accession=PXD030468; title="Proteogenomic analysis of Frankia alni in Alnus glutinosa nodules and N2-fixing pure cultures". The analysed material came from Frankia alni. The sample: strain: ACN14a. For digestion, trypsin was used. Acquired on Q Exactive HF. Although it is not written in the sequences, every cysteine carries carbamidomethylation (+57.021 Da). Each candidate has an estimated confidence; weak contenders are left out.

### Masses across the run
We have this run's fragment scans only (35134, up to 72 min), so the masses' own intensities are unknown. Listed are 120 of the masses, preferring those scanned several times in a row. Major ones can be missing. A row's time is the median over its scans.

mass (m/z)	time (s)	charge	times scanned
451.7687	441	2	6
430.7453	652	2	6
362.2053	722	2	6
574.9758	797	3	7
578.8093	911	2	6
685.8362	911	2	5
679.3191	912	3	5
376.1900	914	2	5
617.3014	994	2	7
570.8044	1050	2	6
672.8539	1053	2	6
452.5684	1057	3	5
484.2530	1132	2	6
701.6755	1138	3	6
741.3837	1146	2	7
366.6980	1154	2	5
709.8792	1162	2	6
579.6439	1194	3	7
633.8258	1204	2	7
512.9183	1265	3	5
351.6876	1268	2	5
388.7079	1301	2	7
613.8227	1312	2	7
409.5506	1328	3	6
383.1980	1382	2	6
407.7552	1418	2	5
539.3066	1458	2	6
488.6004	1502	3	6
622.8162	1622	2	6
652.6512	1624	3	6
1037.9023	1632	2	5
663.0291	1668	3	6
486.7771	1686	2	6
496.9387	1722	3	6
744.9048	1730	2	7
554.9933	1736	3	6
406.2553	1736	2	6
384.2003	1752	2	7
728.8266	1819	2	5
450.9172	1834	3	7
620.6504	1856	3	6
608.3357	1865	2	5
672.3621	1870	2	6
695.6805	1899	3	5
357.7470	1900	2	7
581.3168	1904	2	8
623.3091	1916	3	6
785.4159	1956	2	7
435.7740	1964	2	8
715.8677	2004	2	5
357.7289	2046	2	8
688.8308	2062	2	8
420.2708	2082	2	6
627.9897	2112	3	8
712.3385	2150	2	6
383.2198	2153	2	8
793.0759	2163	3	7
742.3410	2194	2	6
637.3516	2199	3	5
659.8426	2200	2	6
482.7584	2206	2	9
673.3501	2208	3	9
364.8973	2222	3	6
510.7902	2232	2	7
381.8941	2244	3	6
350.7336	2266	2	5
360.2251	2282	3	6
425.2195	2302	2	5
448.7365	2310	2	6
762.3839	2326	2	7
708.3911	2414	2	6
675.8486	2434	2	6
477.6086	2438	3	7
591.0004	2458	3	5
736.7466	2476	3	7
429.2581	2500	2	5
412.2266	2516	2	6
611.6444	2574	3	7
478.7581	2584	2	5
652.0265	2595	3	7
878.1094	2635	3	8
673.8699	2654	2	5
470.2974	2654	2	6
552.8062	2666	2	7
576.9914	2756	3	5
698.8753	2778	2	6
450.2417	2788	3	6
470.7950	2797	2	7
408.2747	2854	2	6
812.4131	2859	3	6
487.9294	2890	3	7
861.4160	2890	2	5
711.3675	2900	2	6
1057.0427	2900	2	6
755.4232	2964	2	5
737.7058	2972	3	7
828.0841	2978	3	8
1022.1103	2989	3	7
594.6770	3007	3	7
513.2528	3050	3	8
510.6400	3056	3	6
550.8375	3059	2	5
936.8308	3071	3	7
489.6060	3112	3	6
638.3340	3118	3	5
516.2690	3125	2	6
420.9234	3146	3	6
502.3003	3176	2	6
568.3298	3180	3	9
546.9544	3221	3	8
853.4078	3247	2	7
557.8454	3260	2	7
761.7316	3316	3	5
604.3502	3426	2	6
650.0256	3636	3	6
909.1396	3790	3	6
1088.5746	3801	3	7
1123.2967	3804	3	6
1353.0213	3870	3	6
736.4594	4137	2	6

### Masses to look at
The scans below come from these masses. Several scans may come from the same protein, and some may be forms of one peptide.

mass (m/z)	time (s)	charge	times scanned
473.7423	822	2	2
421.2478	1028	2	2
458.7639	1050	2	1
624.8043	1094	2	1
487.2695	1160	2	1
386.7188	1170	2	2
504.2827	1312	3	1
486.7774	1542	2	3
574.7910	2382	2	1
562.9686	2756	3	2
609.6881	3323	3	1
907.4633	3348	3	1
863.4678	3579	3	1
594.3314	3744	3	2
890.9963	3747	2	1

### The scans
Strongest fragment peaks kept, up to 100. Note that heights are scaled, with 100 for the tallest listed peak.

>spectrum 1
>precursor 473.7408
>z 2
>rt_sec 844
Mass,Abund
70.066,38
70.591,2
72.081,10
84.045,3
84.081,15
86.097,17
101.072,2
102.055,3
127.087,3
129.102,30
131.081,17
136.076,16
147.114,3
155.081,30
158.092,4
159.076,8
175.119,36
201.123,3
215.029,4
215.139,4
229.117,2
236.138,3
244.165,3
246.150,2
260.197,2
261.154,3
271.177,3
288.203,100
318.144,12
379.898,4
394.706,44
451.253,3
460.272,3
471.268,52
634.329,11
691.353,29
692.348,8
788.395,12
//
Ranking:
#1 SAPGYPAQR (confidence 98%)
From: Uncharacterized protein (FRAAL6041, Q0RD09)
Peaks accounted for: 471.27 is y4; 394.71 is y7 2+; 70.07 is P immonium; 175.12 is y1; 155.08 is PG internal; 691.35 is y6; 131.08 is a2; 136.08 is Y immonium; 318.14 is PGY internal; 634.33 is y5; 159.08 is b2; 158.09 is y1-NH3; 236.14 is y4 2+; 127.09 is PG-CO internal; 84.05 is Q-NH3 immonium; 101.07 is Q immonium

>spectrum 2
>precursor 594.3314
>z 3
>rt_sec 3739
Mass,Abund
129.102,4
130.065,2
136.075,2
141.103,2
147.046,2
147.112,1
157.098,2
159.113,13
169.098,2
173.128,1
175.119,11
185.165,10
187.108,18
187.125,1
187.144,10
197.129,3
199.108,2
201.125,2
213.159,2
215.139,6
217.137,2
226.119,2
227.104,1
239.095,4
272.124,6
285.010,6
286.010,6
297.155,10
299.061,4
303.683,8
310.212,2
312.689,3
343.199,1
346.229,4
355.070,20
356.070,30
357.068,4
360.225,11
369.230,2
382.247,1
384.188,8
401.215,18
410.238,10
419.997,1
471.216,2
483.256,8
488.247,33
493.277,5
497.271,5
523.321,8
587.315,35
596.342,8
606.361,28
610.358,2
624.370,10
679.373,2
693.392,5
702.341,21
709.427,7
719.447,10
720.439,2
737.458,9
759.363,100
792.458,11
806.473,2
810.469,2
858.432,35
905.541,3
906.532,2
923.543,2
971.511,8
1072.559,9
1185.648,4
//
Ranking:
#1 VSPAGAILTLVGDVSPER (confidence 99%)
From: Uncharacterized protein (FRAAL6041, Q0RD09)
Peaks accounted for: 759.36 is y7; 858.43 is y8; 587.32 is y5; 488.25 is y4; 702.34 is y6; 401.22 is y3; 187.11 is b2; 159.11 is a2; 175.12 is y1; 792.46 is b9-H2O; 410.24 is PAGAI internal; 297.16 is PAGA internal; 185.17 is LV-CO internal; 187.14 is LT-CO internal; 1072.56 is y10; 384.19 is y3-NH3; 523.32 is PAGAIL internal; 971.51 is y9; 483.26 is b6; 596.34 is b7; 709.43 is b8; 272.12 is VGD internal; 215.14 is LT internal; 129.10 is VG-CO internal; 1185.65 is y11; 905.54 is b10-H2O; 197.13 is LT-H2O internal; 226.12 is PAG internal; 213.16 is LV internal; 157.10 is VG internal; 169.10 is b2-H2O; 810.47 is b9; 471.22 is y4-NH3; 199.11 is PE-CO internal; 227.10 is PE internal

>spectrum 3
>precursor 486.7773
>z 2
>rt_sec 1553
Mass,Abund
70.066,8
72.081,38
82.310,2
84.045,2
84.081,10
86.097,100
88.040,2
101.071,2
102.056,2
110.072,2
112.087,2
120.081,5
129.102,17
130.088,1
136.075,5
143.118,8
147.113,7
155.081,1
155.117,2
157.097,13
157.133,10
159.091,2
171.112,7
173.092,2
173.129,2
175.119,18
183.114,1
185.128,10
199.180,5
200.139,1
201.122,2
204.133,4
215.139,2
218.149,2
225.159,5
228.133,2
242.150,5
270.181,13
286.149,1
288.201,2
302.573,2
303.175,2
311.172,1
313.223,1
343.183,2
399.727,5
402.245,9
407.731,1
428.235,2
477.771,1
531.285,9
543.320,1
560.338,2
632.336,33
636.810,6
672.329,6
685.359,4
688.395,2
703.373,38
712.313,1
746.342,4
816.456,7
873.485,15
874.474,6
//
Ranking:
#1 VGLATEVQR (confidence 99%)
From: Uncharacterized protein (FRAAL6041, Q0RD09)
Peaks accounted for: 86.10 is L/I immonium; 703.37 is y6; 72.08 is V immonium; 632.34 is y5; 175.12 is y1; 129.10 is a2; 873.49 is y8; 157.10 is b2; 270.18 is b3; 185.13 is LA internal; 157.13 is LA-CO internal; 531.29 is y4; 402.25 is y3; 143.12 is GL-CO internal; 816.46 is y7; 171.11 is GL internal; 399.73 is y7-H2O 2+; 242.15 is GLA internal; 685.36 is y6-H2O; 303.18 is y2; 343.18 is y6-H2O 2+; 101.07 is Q immonium; 428.24 is y8-H2O 2+; 173.09 is AT internal; 112.09 is R-NH3 immonium; 228.13 is VQ internal; 84.05 is E-H2O immonium; 102.06 is E immonium; 286.15 is y2-NH3; 155.08 is AT-H2O internal; 477.77 is p-H2O 2+; 200.14 is VQ-CO internal

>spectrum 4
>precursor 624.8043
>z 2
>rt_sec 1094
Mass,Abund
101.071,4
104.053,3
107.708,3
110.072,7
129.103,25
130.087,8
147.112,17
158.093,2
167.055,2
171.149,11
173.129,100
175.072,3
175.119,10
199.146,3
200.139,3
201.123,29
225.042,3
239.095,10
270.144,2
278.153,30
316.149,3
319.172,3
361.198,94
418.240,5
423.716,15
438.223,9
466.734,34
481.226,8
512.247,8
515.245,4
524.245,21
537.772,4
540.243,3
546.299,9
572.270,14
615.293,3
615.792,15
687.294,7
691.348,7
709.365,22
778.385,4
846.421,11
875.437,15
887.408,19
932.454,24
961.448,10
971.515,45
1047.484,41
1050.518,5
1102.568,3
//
Ranking:
#1 SSIDHYQVGSR (confidence 99%)
From: Uncharacterized protein (FRAAL6041, Q0RD09)
Peaks accounted for: 709.37 is y6; 615.79 is p-H2O 2+; 423.72 is y7 2+; 846.42 is y7; 175.12 is y1; 961.45 is y8; 546.30 is y5; 512.25 is a5; 481.23 is y8 2+; 110.07 is H immonium; 691.35 is y6-H2O; 418.24 is y4; 537.77 is y9 2+; 101.07 is Q immonium; 319.17 is y3; 540.24 is b5; 316.15 is SID internal; 175.07 is b2; 158.09 is y1-NH3; 270.14 is b3-H2O

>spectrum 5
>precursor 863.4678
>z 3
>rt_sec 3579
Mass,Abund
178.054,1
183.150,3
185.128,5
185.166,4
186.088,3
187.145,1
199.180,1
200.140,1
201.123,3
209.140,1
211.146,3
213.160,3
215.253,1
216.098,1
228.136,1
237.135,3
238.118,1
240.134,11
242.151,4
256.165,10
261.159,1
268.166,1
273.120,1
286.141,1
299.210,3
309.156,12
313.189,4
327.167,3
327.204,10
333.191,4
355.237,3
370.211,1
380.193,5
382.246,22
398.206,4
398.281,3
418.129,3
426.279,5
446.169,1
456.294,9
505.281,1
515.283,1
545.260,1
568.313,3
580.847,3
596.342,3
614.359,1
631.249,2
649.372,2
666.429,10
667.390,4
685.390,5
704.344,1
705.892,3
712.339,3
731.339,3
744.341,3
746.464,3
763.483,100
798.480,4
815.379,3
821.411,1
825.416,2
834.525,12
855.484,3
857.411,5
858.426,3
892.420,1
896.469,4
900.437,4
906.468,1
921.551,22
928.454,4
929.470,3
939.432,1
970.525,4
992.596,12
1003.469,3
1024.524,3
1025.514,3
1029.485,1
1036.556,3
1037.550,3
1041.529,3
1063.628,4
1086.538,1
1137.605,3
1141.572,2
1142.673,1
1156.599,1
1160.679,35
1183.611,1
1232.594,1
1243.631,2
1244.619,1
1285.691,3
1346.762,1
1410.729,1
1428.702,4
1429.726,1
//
Ranking:
#1 ALAAVSTALGDWSGQPAASAPPLPALR (confidence 99%)
From: Uncharacterized protein (FRAAL6041, Q0RD09)
Peaks accounted for: 763.48 is y7; 1160.68 is y12; 921.55 is y9; 382.25 is y7 2+; 992.60 is y10; 834.53 is y8; 240.13 is PAA internal; 327.20 is b4; 256.17 is b3; 666.43 is y6; 456.29 is y4; 426.28 is b5; 685.39 is b8; 185.13 is b2; 1428.70 is b15; 1063.63 is y11; 798.48 is b9; 667.39 is b8-H2O; 970.53 is b11; 242.15 is AAV internal; 398.21 is PAASA internal; 746.46 is y7-NH3; 580.85 is y12 2+; 186.09 is GQ internal; 211.15 is PL internal; 327.17 is PAAS internal; 596.34 is b7-H2O; 855.48 is b10; 183.15 is PL-CO internal; 355.24 is LAAV internal; 299.21 is a4; 1243.63 is b13; 1410.73 is b15-H2O; 273.12 is SGQ internal; 614.36 is b7; 1156.60 is b12; 446.17 is GDWS internal; 1142.67 is y12-H2O; 286.14 is LGD internal

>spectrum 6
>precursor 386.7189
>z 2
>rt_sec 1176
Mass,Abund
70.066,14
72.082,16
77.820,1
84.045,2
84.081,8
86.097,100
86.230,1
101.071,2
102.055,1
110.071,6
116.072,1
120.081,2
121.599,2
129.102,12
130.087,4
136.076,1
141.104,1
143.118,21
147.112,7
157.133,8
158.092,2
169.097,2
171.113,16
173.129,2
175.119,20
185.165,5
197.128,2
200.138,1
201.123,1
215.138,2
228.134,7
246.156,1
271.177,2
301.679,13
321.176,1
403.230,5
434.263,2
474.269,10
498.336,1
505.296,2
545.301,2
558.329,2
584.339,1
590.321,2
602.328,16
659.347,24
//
Ranking:
#1 LGGAALDR (confidence 99%)
From: Uncharacterized protein (FRAAL6041, Q0RD09)
Peaks accounted for: 86.10 is L/I immonium; 659.35 is y7; 143.12 is a2; 175.12 is y1; 602.33 is y6; 171.11 is b2; 474.27 is y4; 228.13 is b3; 403.23 is y3; 545.30 is y5; 158.09 is y1-NH3; 200.14 is a3

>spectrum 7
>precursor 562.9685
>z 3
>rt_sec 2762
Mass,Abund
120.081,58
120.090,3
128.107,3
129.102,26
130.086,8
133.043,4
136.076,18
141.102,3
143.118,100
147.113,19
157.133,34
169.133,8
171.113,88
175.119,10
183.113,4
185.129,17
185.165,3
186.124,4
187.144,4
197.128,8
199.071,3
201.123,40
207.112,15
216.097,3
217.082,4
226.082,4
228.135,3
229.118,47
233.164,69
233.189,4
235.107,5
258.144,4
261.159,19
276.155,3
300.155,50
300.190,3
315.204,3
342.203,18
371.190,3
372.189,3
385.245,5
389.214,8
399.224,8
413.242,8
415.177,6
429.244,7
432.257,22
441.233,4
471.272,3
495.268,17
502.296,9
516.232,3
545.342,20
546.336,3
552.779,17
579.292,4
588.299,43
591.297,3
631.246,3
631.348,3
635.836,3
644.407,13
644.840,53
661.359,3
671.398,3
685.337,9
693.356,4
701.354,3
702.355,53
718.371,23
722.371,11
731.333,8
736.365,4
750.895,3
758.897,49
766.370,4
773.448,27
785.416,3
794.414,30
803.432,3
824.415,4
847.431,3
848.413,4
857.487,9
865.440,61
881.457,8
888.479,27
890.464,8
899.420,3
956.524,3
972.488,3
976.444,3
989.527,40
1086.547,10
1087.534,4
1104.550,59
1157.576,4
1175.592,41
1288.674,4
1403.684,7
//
Ranking:
#1 VALDLADTDEVIREK (confidence 99%)
From: VOC domain-containing protein (FRAAL3406, Q0RKA8)
Peaks accounted for: 143.12 is a2; 171.11 is b2; 1104.55 is y9; 702.36 is y12 2+; 644.84 is y11 2+; 300.16 is ALD internal; 758.90 is y13 2+; 229.12 is LD internal; 588.30 is y10 2+; 1175.59 is y10; 989.53 is y8; 201.12 is LD-CO internal; 157.13 is AL-CO internal; 794.41 is y14 2+; 773.45 is y6; 888.48 is y7; 129.10 is y1-H2O; 432.26 is y3; 545.34 is y4; 147.11 is y1; 342.20 is LDL internal; 552.78 is y9 2+; 185.13 is AL internal; 495.27 is y8 2+; 644.41 is y5; 1086.55 is y9-H2O; 413.24 is ALDL internal; 130.09 is y1-NH3; 399.22 is b4; 217.08 is DT internal; 258.14 is y2-H2O; 1157.58 is y10-H2O; 579.29 is y10-H2O 2+; 1288.67 is y11; 1087.53 is y9-NH3; 199.07 is DT-H2O internal; 276.16 is y2; 635.84 is y11-H2O 2+; 785.42 is y14-H2O 2+

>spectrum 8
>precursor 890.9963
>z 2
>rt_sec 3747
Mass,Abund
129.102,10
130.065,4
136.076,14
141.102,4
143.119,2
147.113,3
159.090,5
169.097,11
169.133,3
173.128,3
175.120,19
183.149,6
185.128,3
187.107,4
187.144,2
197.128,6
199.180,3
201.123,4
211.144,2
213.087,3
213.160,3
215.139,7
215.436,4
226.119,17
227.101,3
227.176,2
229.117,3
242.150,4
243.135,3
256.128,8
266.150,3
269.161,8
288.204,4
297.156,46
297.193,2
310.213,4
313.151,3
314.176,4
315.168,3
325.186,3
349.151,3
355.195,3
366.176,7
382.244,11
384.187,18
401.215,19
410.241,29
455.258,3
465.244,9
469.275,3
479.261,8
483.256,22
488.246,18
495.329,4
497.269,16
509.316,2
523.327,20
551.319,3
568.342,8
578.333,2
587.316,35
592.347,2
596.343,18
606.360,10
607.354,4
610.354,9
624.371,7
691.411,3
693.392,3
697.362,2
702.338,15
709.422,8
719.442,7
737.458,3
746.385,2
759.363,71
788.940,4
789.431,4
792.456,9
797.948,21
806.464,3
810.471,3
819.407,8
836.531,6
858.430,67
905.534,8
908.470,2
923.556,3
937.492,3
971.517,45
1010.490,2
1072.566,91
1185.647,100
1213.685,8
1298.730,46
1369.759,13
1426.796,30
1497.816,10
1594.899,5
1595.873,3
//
Same neutral mass as scan 2, in a different charge state and at about the same time. The peaks in common include scan 2's y4, y5, y6, y7, y8, y9, y10 and y11.
Ranking:
#1 VSPAGAILTLVGDVSPER (confidence 99%)
From: Uncharacterized protein (FRAAL6041, Q0RD09)
Peaks accounted for: 1185.65 is y11; 1072.57 is y10; 759.36 is y7; 858.43 is y8; 297.16 is PAGA internal; 1298.73 is y12; 971.52 is y9; 587.32 is y5; 1426.80 is y14; 410.24 is PAGAI internal; 483.26 is b6; 797.95 is y16 2+; 523.33 is PAGAIL internal; 175.12 is y1; 401.22 is y3; 596.34 is b7; 488.25 is y4; 384.19 is y3-NH3; 226.12 is PAG internal; 702.34 is y6; 1369.76 is y13; 169.10 is b2-H2O; 1497.82 is y15; 465.24 is b6-H2O; 792.46 is b9-H2O; 568.34 is a7; 709.42 is b8; 256.13 is SPA internal; 905.53 is b10-H2O; 215.14 is LT internal; 197.13 is LT-H2O internal; 1594.90 is y16; 789.43 is y16-NH3 2+; 187.11 is b2; 788.94 is y16-H2O 2+; 242.15 is GAI internal; 213.16 is LV internal; 199.18 is IL-CO internal; 455.26 is a6; 355.20 is b4; 313.15 is SPAG internal; 691.41 is b8-H2O; 227.10 is PE internal; 185.13 is AI internal; 810.47 is b9; 923.56 is b10; 266.15 is b3-H2O; 578.33 is b7-H2O; 187.14 is LT-CO internal; 227.18 is IL internal

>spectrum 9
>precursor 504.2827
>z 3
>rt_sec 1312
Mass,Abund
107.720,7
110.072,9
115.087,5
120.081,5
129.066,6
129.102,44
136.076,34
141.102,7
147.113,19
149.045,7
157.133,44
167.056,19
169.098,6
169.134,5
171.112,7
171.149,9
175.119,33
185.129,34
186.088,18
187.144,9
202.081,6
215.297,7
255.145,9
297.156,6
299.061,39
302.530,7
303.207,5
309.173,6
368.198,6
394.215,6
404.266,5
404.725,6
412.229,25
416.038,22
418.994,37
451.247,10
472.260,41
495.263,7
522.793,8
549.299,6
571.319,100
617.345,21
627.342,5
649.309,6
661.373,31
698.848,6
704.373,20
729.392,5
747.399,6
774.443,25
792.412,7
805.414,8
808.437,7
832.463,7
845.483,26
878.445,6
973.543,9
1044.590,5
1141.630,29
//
Ranking:
#1 LAGQPAQALQETKR (confidence 99%)
From: Enoyl-CoA hydratase (FRAAL5483, Q0REJ3)
Peaks accounted for: 571.32 is y10 2+; 157.13 is a2; 185.13 is b2; 175.12 is y1; 661.37 is y5; 1141.63 is y10; 845.48 is y7; 774.44 is y6; 973.54 is y8; 522.79 is y9 2+; 832.46 is b9-H2O; 297.16 is QPA internal; 1044.59 is y9; 404.27 is y3

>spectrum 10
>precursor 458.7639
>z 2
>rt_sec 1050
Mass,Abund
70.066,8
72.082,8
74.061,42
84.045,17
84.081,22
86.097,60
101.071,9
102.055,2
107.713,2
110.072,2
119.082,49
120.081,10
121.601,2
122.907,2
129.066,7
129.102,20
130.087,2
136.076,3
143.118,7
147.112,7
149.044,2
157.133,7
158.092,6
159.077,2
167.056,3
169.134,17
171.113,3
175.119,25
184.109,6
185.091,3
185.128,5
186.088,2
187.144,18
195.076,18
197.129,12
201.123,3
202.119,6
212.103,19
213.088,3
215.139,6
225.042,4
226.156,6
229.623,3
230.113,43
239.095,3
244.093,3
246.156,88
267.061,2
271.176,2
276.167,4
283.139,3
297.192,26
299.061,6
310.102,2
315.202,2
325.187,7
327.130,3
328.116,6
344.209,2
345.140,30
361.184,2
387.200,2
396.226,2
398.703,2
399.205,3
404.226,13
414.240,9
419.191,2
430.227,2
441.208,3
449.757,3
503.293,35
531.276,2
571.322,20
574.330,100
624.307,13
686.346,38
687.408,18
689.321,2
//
Ranking:
#1 AGTIAVQTR (confidence 99%)
From: Iron-sulfur cluster carrier protein (FRAAL6085, Q0RCW5)
Peaks accounted for: 574.33 is y5; 86.10 is L/I immonium; 230.11 is b3; 74.06 is T immonium; 503.29 is y4; 175.12 is y1; 212.10 is b3-H2O; 687.41 is y6; 84.05 is Q-NH3 immonium; 404.23 is y3; 101.07 is a2; 72.08 is V immonium; 325.19 is b4-H2O; 129.07 is b2; 158.09 is y1-NH3; 202.12 is a3; 276.17 is y2; 449.76 is p-H2O 2+; 396.23 is b5-H2O; 344.21 is y6 2+; 387.20 is y3-NH3

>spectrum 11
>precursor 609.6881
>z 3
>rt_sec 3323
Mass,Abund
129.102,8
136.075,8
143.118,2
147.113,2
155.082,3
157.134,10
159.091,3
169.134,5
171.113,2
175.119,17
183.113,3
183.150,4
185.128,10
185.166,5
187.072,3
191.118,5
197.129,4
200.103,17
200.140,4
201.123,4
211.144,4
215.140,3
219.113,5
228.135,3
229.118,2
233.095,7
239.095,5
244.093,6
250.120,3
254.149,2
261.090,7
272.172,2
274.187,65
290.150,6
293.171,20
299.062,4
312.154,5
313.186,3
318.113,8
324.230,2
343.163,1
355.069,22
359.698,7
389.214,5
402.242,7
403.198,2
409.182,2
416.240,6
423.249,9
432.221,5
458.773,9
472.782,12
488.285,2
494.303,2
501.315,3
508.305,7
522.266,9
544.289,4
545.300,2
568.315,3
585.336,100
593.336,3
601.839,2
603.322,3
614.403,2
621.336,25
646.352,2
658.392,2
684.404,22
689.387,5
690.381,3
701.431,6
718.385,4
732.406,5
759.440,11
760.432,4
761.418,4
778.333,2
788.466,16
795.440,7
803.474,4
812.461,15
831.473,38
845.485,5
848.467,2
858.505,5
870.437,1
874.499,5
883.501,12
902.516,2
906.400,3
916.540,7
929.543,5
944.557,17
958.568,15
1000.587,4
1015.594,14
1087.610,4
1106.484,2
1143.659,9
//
Ranking:
#1 VLGHDVPLLAQVPVDVR (confidence 99%)
From: Iron-sulfur cluster carrier protein (FRAAL6085, Q0RCW5)
Peaks accounted for: 585.34 is y5; 274.19 is y2; 831.47 is b8; 621.34 is b6; 684.40 is y6; 293.17 is y5 2+; 175.12 is y1; 944.56 is b9; 200.10 is AQ internal; 812.46 is y7; 1015.59 is b10; 472.78 is b9 2+; 883.50 is y8; 157.13 is LA-CO internal; 185.13 is LA internal; 522.27 is b5; 1143.66 is b11; 508.31 is b10 2+; 359.70 is b7 2+; 795.44 is y7-NH3; 416.24 is b8 2+; 312.15 is DVP internal; 185.17 is a2; 169.13 is VP-CO internal; 389.21 is y3; 718.39 is b7; 200.14 is QV-CO internal; 211.14 is PL internal; 803.47 is a8; 183.15 is PL-CO internal; 197.13 is VP internal; 568.32 is y5-NH3; 603.32 is b6-H2O; 228.14 is QV internal; 313.19 is LAQ internal; 171.11 is LG internal; 143.12 is LG-CO internal; 488.29 is y4; 409.18 is GHDV internal; 324.23 is PLL internal

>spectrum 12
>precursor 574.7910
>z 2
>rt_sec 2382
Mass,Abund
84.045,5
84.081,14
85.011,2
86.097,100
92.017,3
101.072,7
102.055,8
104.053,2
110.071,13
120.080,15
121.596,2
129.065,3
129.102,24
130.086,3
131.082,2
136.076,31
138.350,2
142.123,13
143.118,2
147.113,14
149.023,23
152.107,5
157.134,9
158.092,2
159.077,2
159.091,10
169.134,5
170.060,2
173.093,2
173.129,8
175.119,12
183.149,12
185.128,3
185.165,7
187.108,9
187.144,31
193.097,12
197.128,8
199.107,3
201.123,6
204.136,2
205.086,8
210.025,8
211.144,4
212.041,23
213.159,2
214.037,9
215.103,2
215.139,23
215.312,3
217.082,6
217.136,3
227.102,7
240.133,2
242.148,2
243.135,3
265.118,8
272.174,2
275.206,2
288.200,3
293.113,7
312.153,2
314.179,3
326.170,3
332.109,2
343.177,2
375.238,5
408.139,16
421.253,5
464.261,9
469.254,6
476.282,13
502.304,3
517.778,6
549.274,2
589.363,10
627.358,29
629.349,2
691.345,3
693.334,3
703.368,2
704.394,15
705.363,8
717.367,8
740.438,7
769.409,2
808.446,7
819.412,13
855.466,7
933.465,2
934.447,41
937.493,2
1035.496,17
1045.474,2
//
Ranking:
#1 LTDDDLTSLR (confidence 99%)
From: VOC domain-containing protein (FRAAL3406, Q0RKA8)
Peaks accounted for: 86.10 is L/I immonium; 934.45 is y8; 187.14 is a2; 215.14 is b2; 1035.50 is y9; 704.39 is y6; 819.41 is y7; 476.28 is y4; 175.12 is y1; 589.36 is y5; 197.13 is b2-H2O; 375.24 is y3; 288.20 is y2; 332.11 is TDD internal; 312.15 is b3-H2O; 158.09 is y1-NH3

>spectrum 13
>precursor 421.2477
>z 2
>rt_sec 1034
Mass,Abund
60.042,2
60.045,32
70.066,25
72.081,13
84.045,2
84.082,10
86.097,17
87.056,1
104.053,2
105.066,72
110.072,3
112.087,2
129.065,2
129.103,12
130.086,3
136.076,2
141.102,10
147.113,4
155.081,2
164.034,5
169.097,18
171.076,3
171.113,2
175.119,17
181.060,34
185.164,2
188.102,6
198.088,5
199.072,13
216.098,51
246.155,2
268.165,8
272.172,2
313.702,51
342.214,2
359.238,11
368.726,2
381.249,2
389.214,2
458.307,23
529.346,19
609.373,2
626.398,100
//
Ranking:
#1 SQPAVIAR (confidence 99%)
From: Uncharacterized protein (FRAAL6041, Q0RD09)
Peaks accounted for: 626.40 is y6; 313.70 is y6 2+; 216.10 is b2; 60.05 is a1; 70.07 is P immonium; 458.31 is y4; 529.35 is y5; 169.10 is PA internal; 175.12 is y1; 86.10 is L/I immonium; 72.08 is V immonium; 199.07 is b2-NH3; 359.24 is y3; 141.10 is PA-CO internal; 268.17 is PAV internal; 188.10 is a2; 198.09 is b2-H2O; 84.05 is Q-NH3 immonium; 246.16 is y2; 381.25 is PAVI internal; 609.37 is y6-NH3; 171.11 is AV internal; 112.09 is R-NH3 immonium; 342.21 is y3-NH3

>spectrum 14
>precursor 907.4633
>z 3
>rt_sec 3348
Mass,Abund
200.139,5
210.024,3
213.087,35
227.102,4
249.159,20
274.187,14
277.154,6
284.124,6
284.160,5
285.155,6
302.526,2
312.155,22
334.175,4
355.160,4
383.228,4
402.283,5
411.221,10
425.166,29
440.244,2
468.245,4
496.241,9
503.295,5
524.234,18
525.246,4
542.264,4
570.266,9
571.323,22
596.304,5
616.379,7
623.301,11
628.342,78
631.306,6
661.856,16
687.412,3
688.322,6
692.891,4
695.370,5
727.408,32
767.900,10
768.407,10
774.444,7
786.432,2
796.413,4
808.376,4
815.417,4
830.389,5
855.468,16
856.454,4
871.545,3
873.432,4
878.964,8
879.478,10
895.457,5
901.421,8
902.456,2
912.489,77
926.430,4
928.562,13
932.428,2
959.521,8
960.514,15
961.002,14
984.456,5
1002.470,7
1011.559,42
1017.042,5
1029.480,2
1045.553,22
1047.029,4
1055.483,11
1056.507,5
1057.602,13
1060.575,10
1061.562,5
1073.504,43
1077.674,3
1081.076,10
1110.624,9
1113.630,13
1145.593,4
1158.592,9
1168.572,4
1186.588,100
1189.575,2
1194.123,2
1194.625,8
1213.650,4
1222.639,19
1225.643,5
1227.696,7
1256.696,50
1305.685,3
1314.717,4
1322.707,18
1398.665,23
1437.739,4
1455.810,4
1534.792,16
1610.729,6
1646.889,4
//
Ranking:
#1 LFGDHPYATAIPDPDVVGQVGPAEVR (confidence 99%)
From: Uncharacterized protein (FRAAL6041, Q0RD09)
Peaks accounted for: 1186.59 is b11; 628.34 is y6; 912.49 is y9; 1073.50 is b10; 1011.56 is y10; 213.09 is PD internal; 727.41 is y7; 425.17 is PDPD internal; 1398.67 is b13; 312.16 is PDV internal; 571.32 is y5; 524.23 is PDPDV internal; 1322.71 is y13; 855.47 is y8; 661.86 is y13 2+; 1534.79 is y15; 274.19 is y2; 1055.48 is b10-H2O; 623.30 is PDPDVV internal; 768.41 is y15 2+ M+1; 767.90 is y15 2+; 411.22 is PDVV internal; 570.27 is b5; 1158.59 is a11; 1110.62 is y11; 901.42 is b8; 1002.47 is b9; 285.16 is VGQ internal; 596.30 is PDVVGQ internal; 830.39 is b7; 984.46 is b9-H2O; 1225.64 is y12; 895.46 is y9-NH3; 468.25 is PDVVG internal; 355.16 is GPAE internal; 383.23 is TAIP internal; 1047.03 is b20 2+; 1168.57 is b11-H2O; 1437.74 is y14; 1305.69 is y13-NH3

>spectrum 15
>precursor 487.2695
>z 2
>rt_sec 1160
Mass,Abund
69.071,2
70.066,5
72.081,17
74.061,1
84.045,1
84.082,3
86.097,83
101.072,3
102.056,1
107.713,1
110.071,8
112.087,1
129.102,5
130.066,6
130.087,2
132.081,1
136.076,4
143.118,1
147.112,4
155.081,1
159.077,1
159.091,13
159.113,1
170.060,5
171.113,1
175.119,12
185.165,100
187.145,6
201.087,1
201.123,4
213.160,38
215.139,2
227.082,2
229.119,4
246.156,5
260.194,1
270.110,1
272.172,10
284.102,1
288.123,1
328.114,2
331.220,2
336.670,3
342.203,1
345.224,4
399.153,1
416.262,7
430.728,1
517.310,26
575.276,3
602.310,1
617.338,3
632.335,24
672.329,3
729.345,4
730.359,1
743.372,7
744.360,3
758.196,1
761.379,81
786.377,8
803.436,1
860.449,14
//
Ranking:
#1 IVEDTAVAR (confidence 99%)
From: Uncharacterized protein (FRAAL6041, Q0RD09)
Peaks accounted for: 185.17 is a2; 86.10 is L/I immonium; 761.38 is y7; 213.16 is b2; 517.31 is y5; 632.34 is y6; 72.08 is V immonium; 860.45 is y8; 175.12 is y1; 743.37 is y7-H2O; 416.26 is y4; 246.16 is y2; 201.12 is VE-CO internal; 345.22 is y3; 229.12 is VE internal; 744.36 is y7-NH3; 171.11 is AV internal; 102.06 is E immonium; 342.20 is b3; 84.05 is E-H2O immonium; 74.06 is T immonium; 112.09 is R-NH3 immonium; 430.73 is y8 2+; 143.12 is AV-CO internal

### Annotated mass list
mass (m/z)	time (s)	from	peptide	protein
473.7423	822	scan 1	SAPGYPAQR	Uncharacterized protein (Q0RD09)
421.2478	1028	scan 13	SQPAVIAR	Uncharacterized protein (Q0RD09)
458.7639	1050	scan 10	AGTIAVQTR	Iron-sulfur cluster carrier protein (Q0RCW5)
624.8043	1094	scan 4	SSIDHYQVGSR	Uncharacterized protein (Q0RD09)
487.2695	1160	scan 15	IVEDTAVAR	Uncharacterized protein (Q0RD09)
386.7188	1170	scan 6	LGGAALDR	Uncharacterized protein (Q0RD09)
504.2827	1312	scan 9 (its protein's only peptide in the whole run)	LAGQPAQALQETKR	Enoyl-CoA hydratase (Q0REJ3) (rests on one peptide)
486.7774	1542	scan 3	VGLATEVQR	Uncharacterized protein (Q0RD09)
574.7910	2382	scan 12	LTDDDLTSLR	VOC domain-containing protein (Q0RKA8)
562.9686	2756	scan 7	VALDLADTDEVIREK	VOC domain-containing protein (Q0RKA8)
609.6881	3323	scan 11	VLGHDVPLLAQVPVDVR	Iron-sulfur cluster carrier protein (Q0RCW5)
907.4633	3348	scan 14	LFGDHPYATAIPDPDVVGQVGPAEVR	Uncharacterized protein (Q0RD09)
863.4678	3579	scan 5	ALAAVSTALGDWSGQPAASAPPLPALR	Uncharacterized protein (Q0RD09)
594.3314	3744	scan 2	VSPAGAILTLVGDVSPER	Uncharacterized protein (Q0RD09)
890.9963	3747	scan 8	VSPAGAILTLVGDVSPER	Uncharacterized protein (Q0RD09)

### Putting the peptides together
- Scans 1, 2, 3, 4, 5, 6, 8, 13, 14 and 15: 9 peptides of Uncharacterized protein (FRAAL6041, Q0RD09). These scans cover residues 74-82, 135-151, 158-183, 190-234, 253-269 and 299-309 of its 434 residues.
- Scans 7 and 12: 2 peptides of VOC domain-containing protein (FRAAL3406, Q0RKA8). These scans cover residues 81-90 and 141-155 of its 186 residues.
- Scans 10 and 11: 2 peptides of Iron-sulfur cluster carrier protein (FRAAL6085, Q0RCW5). These scans cover residues 266-274 and 314-330 of its 380 residues.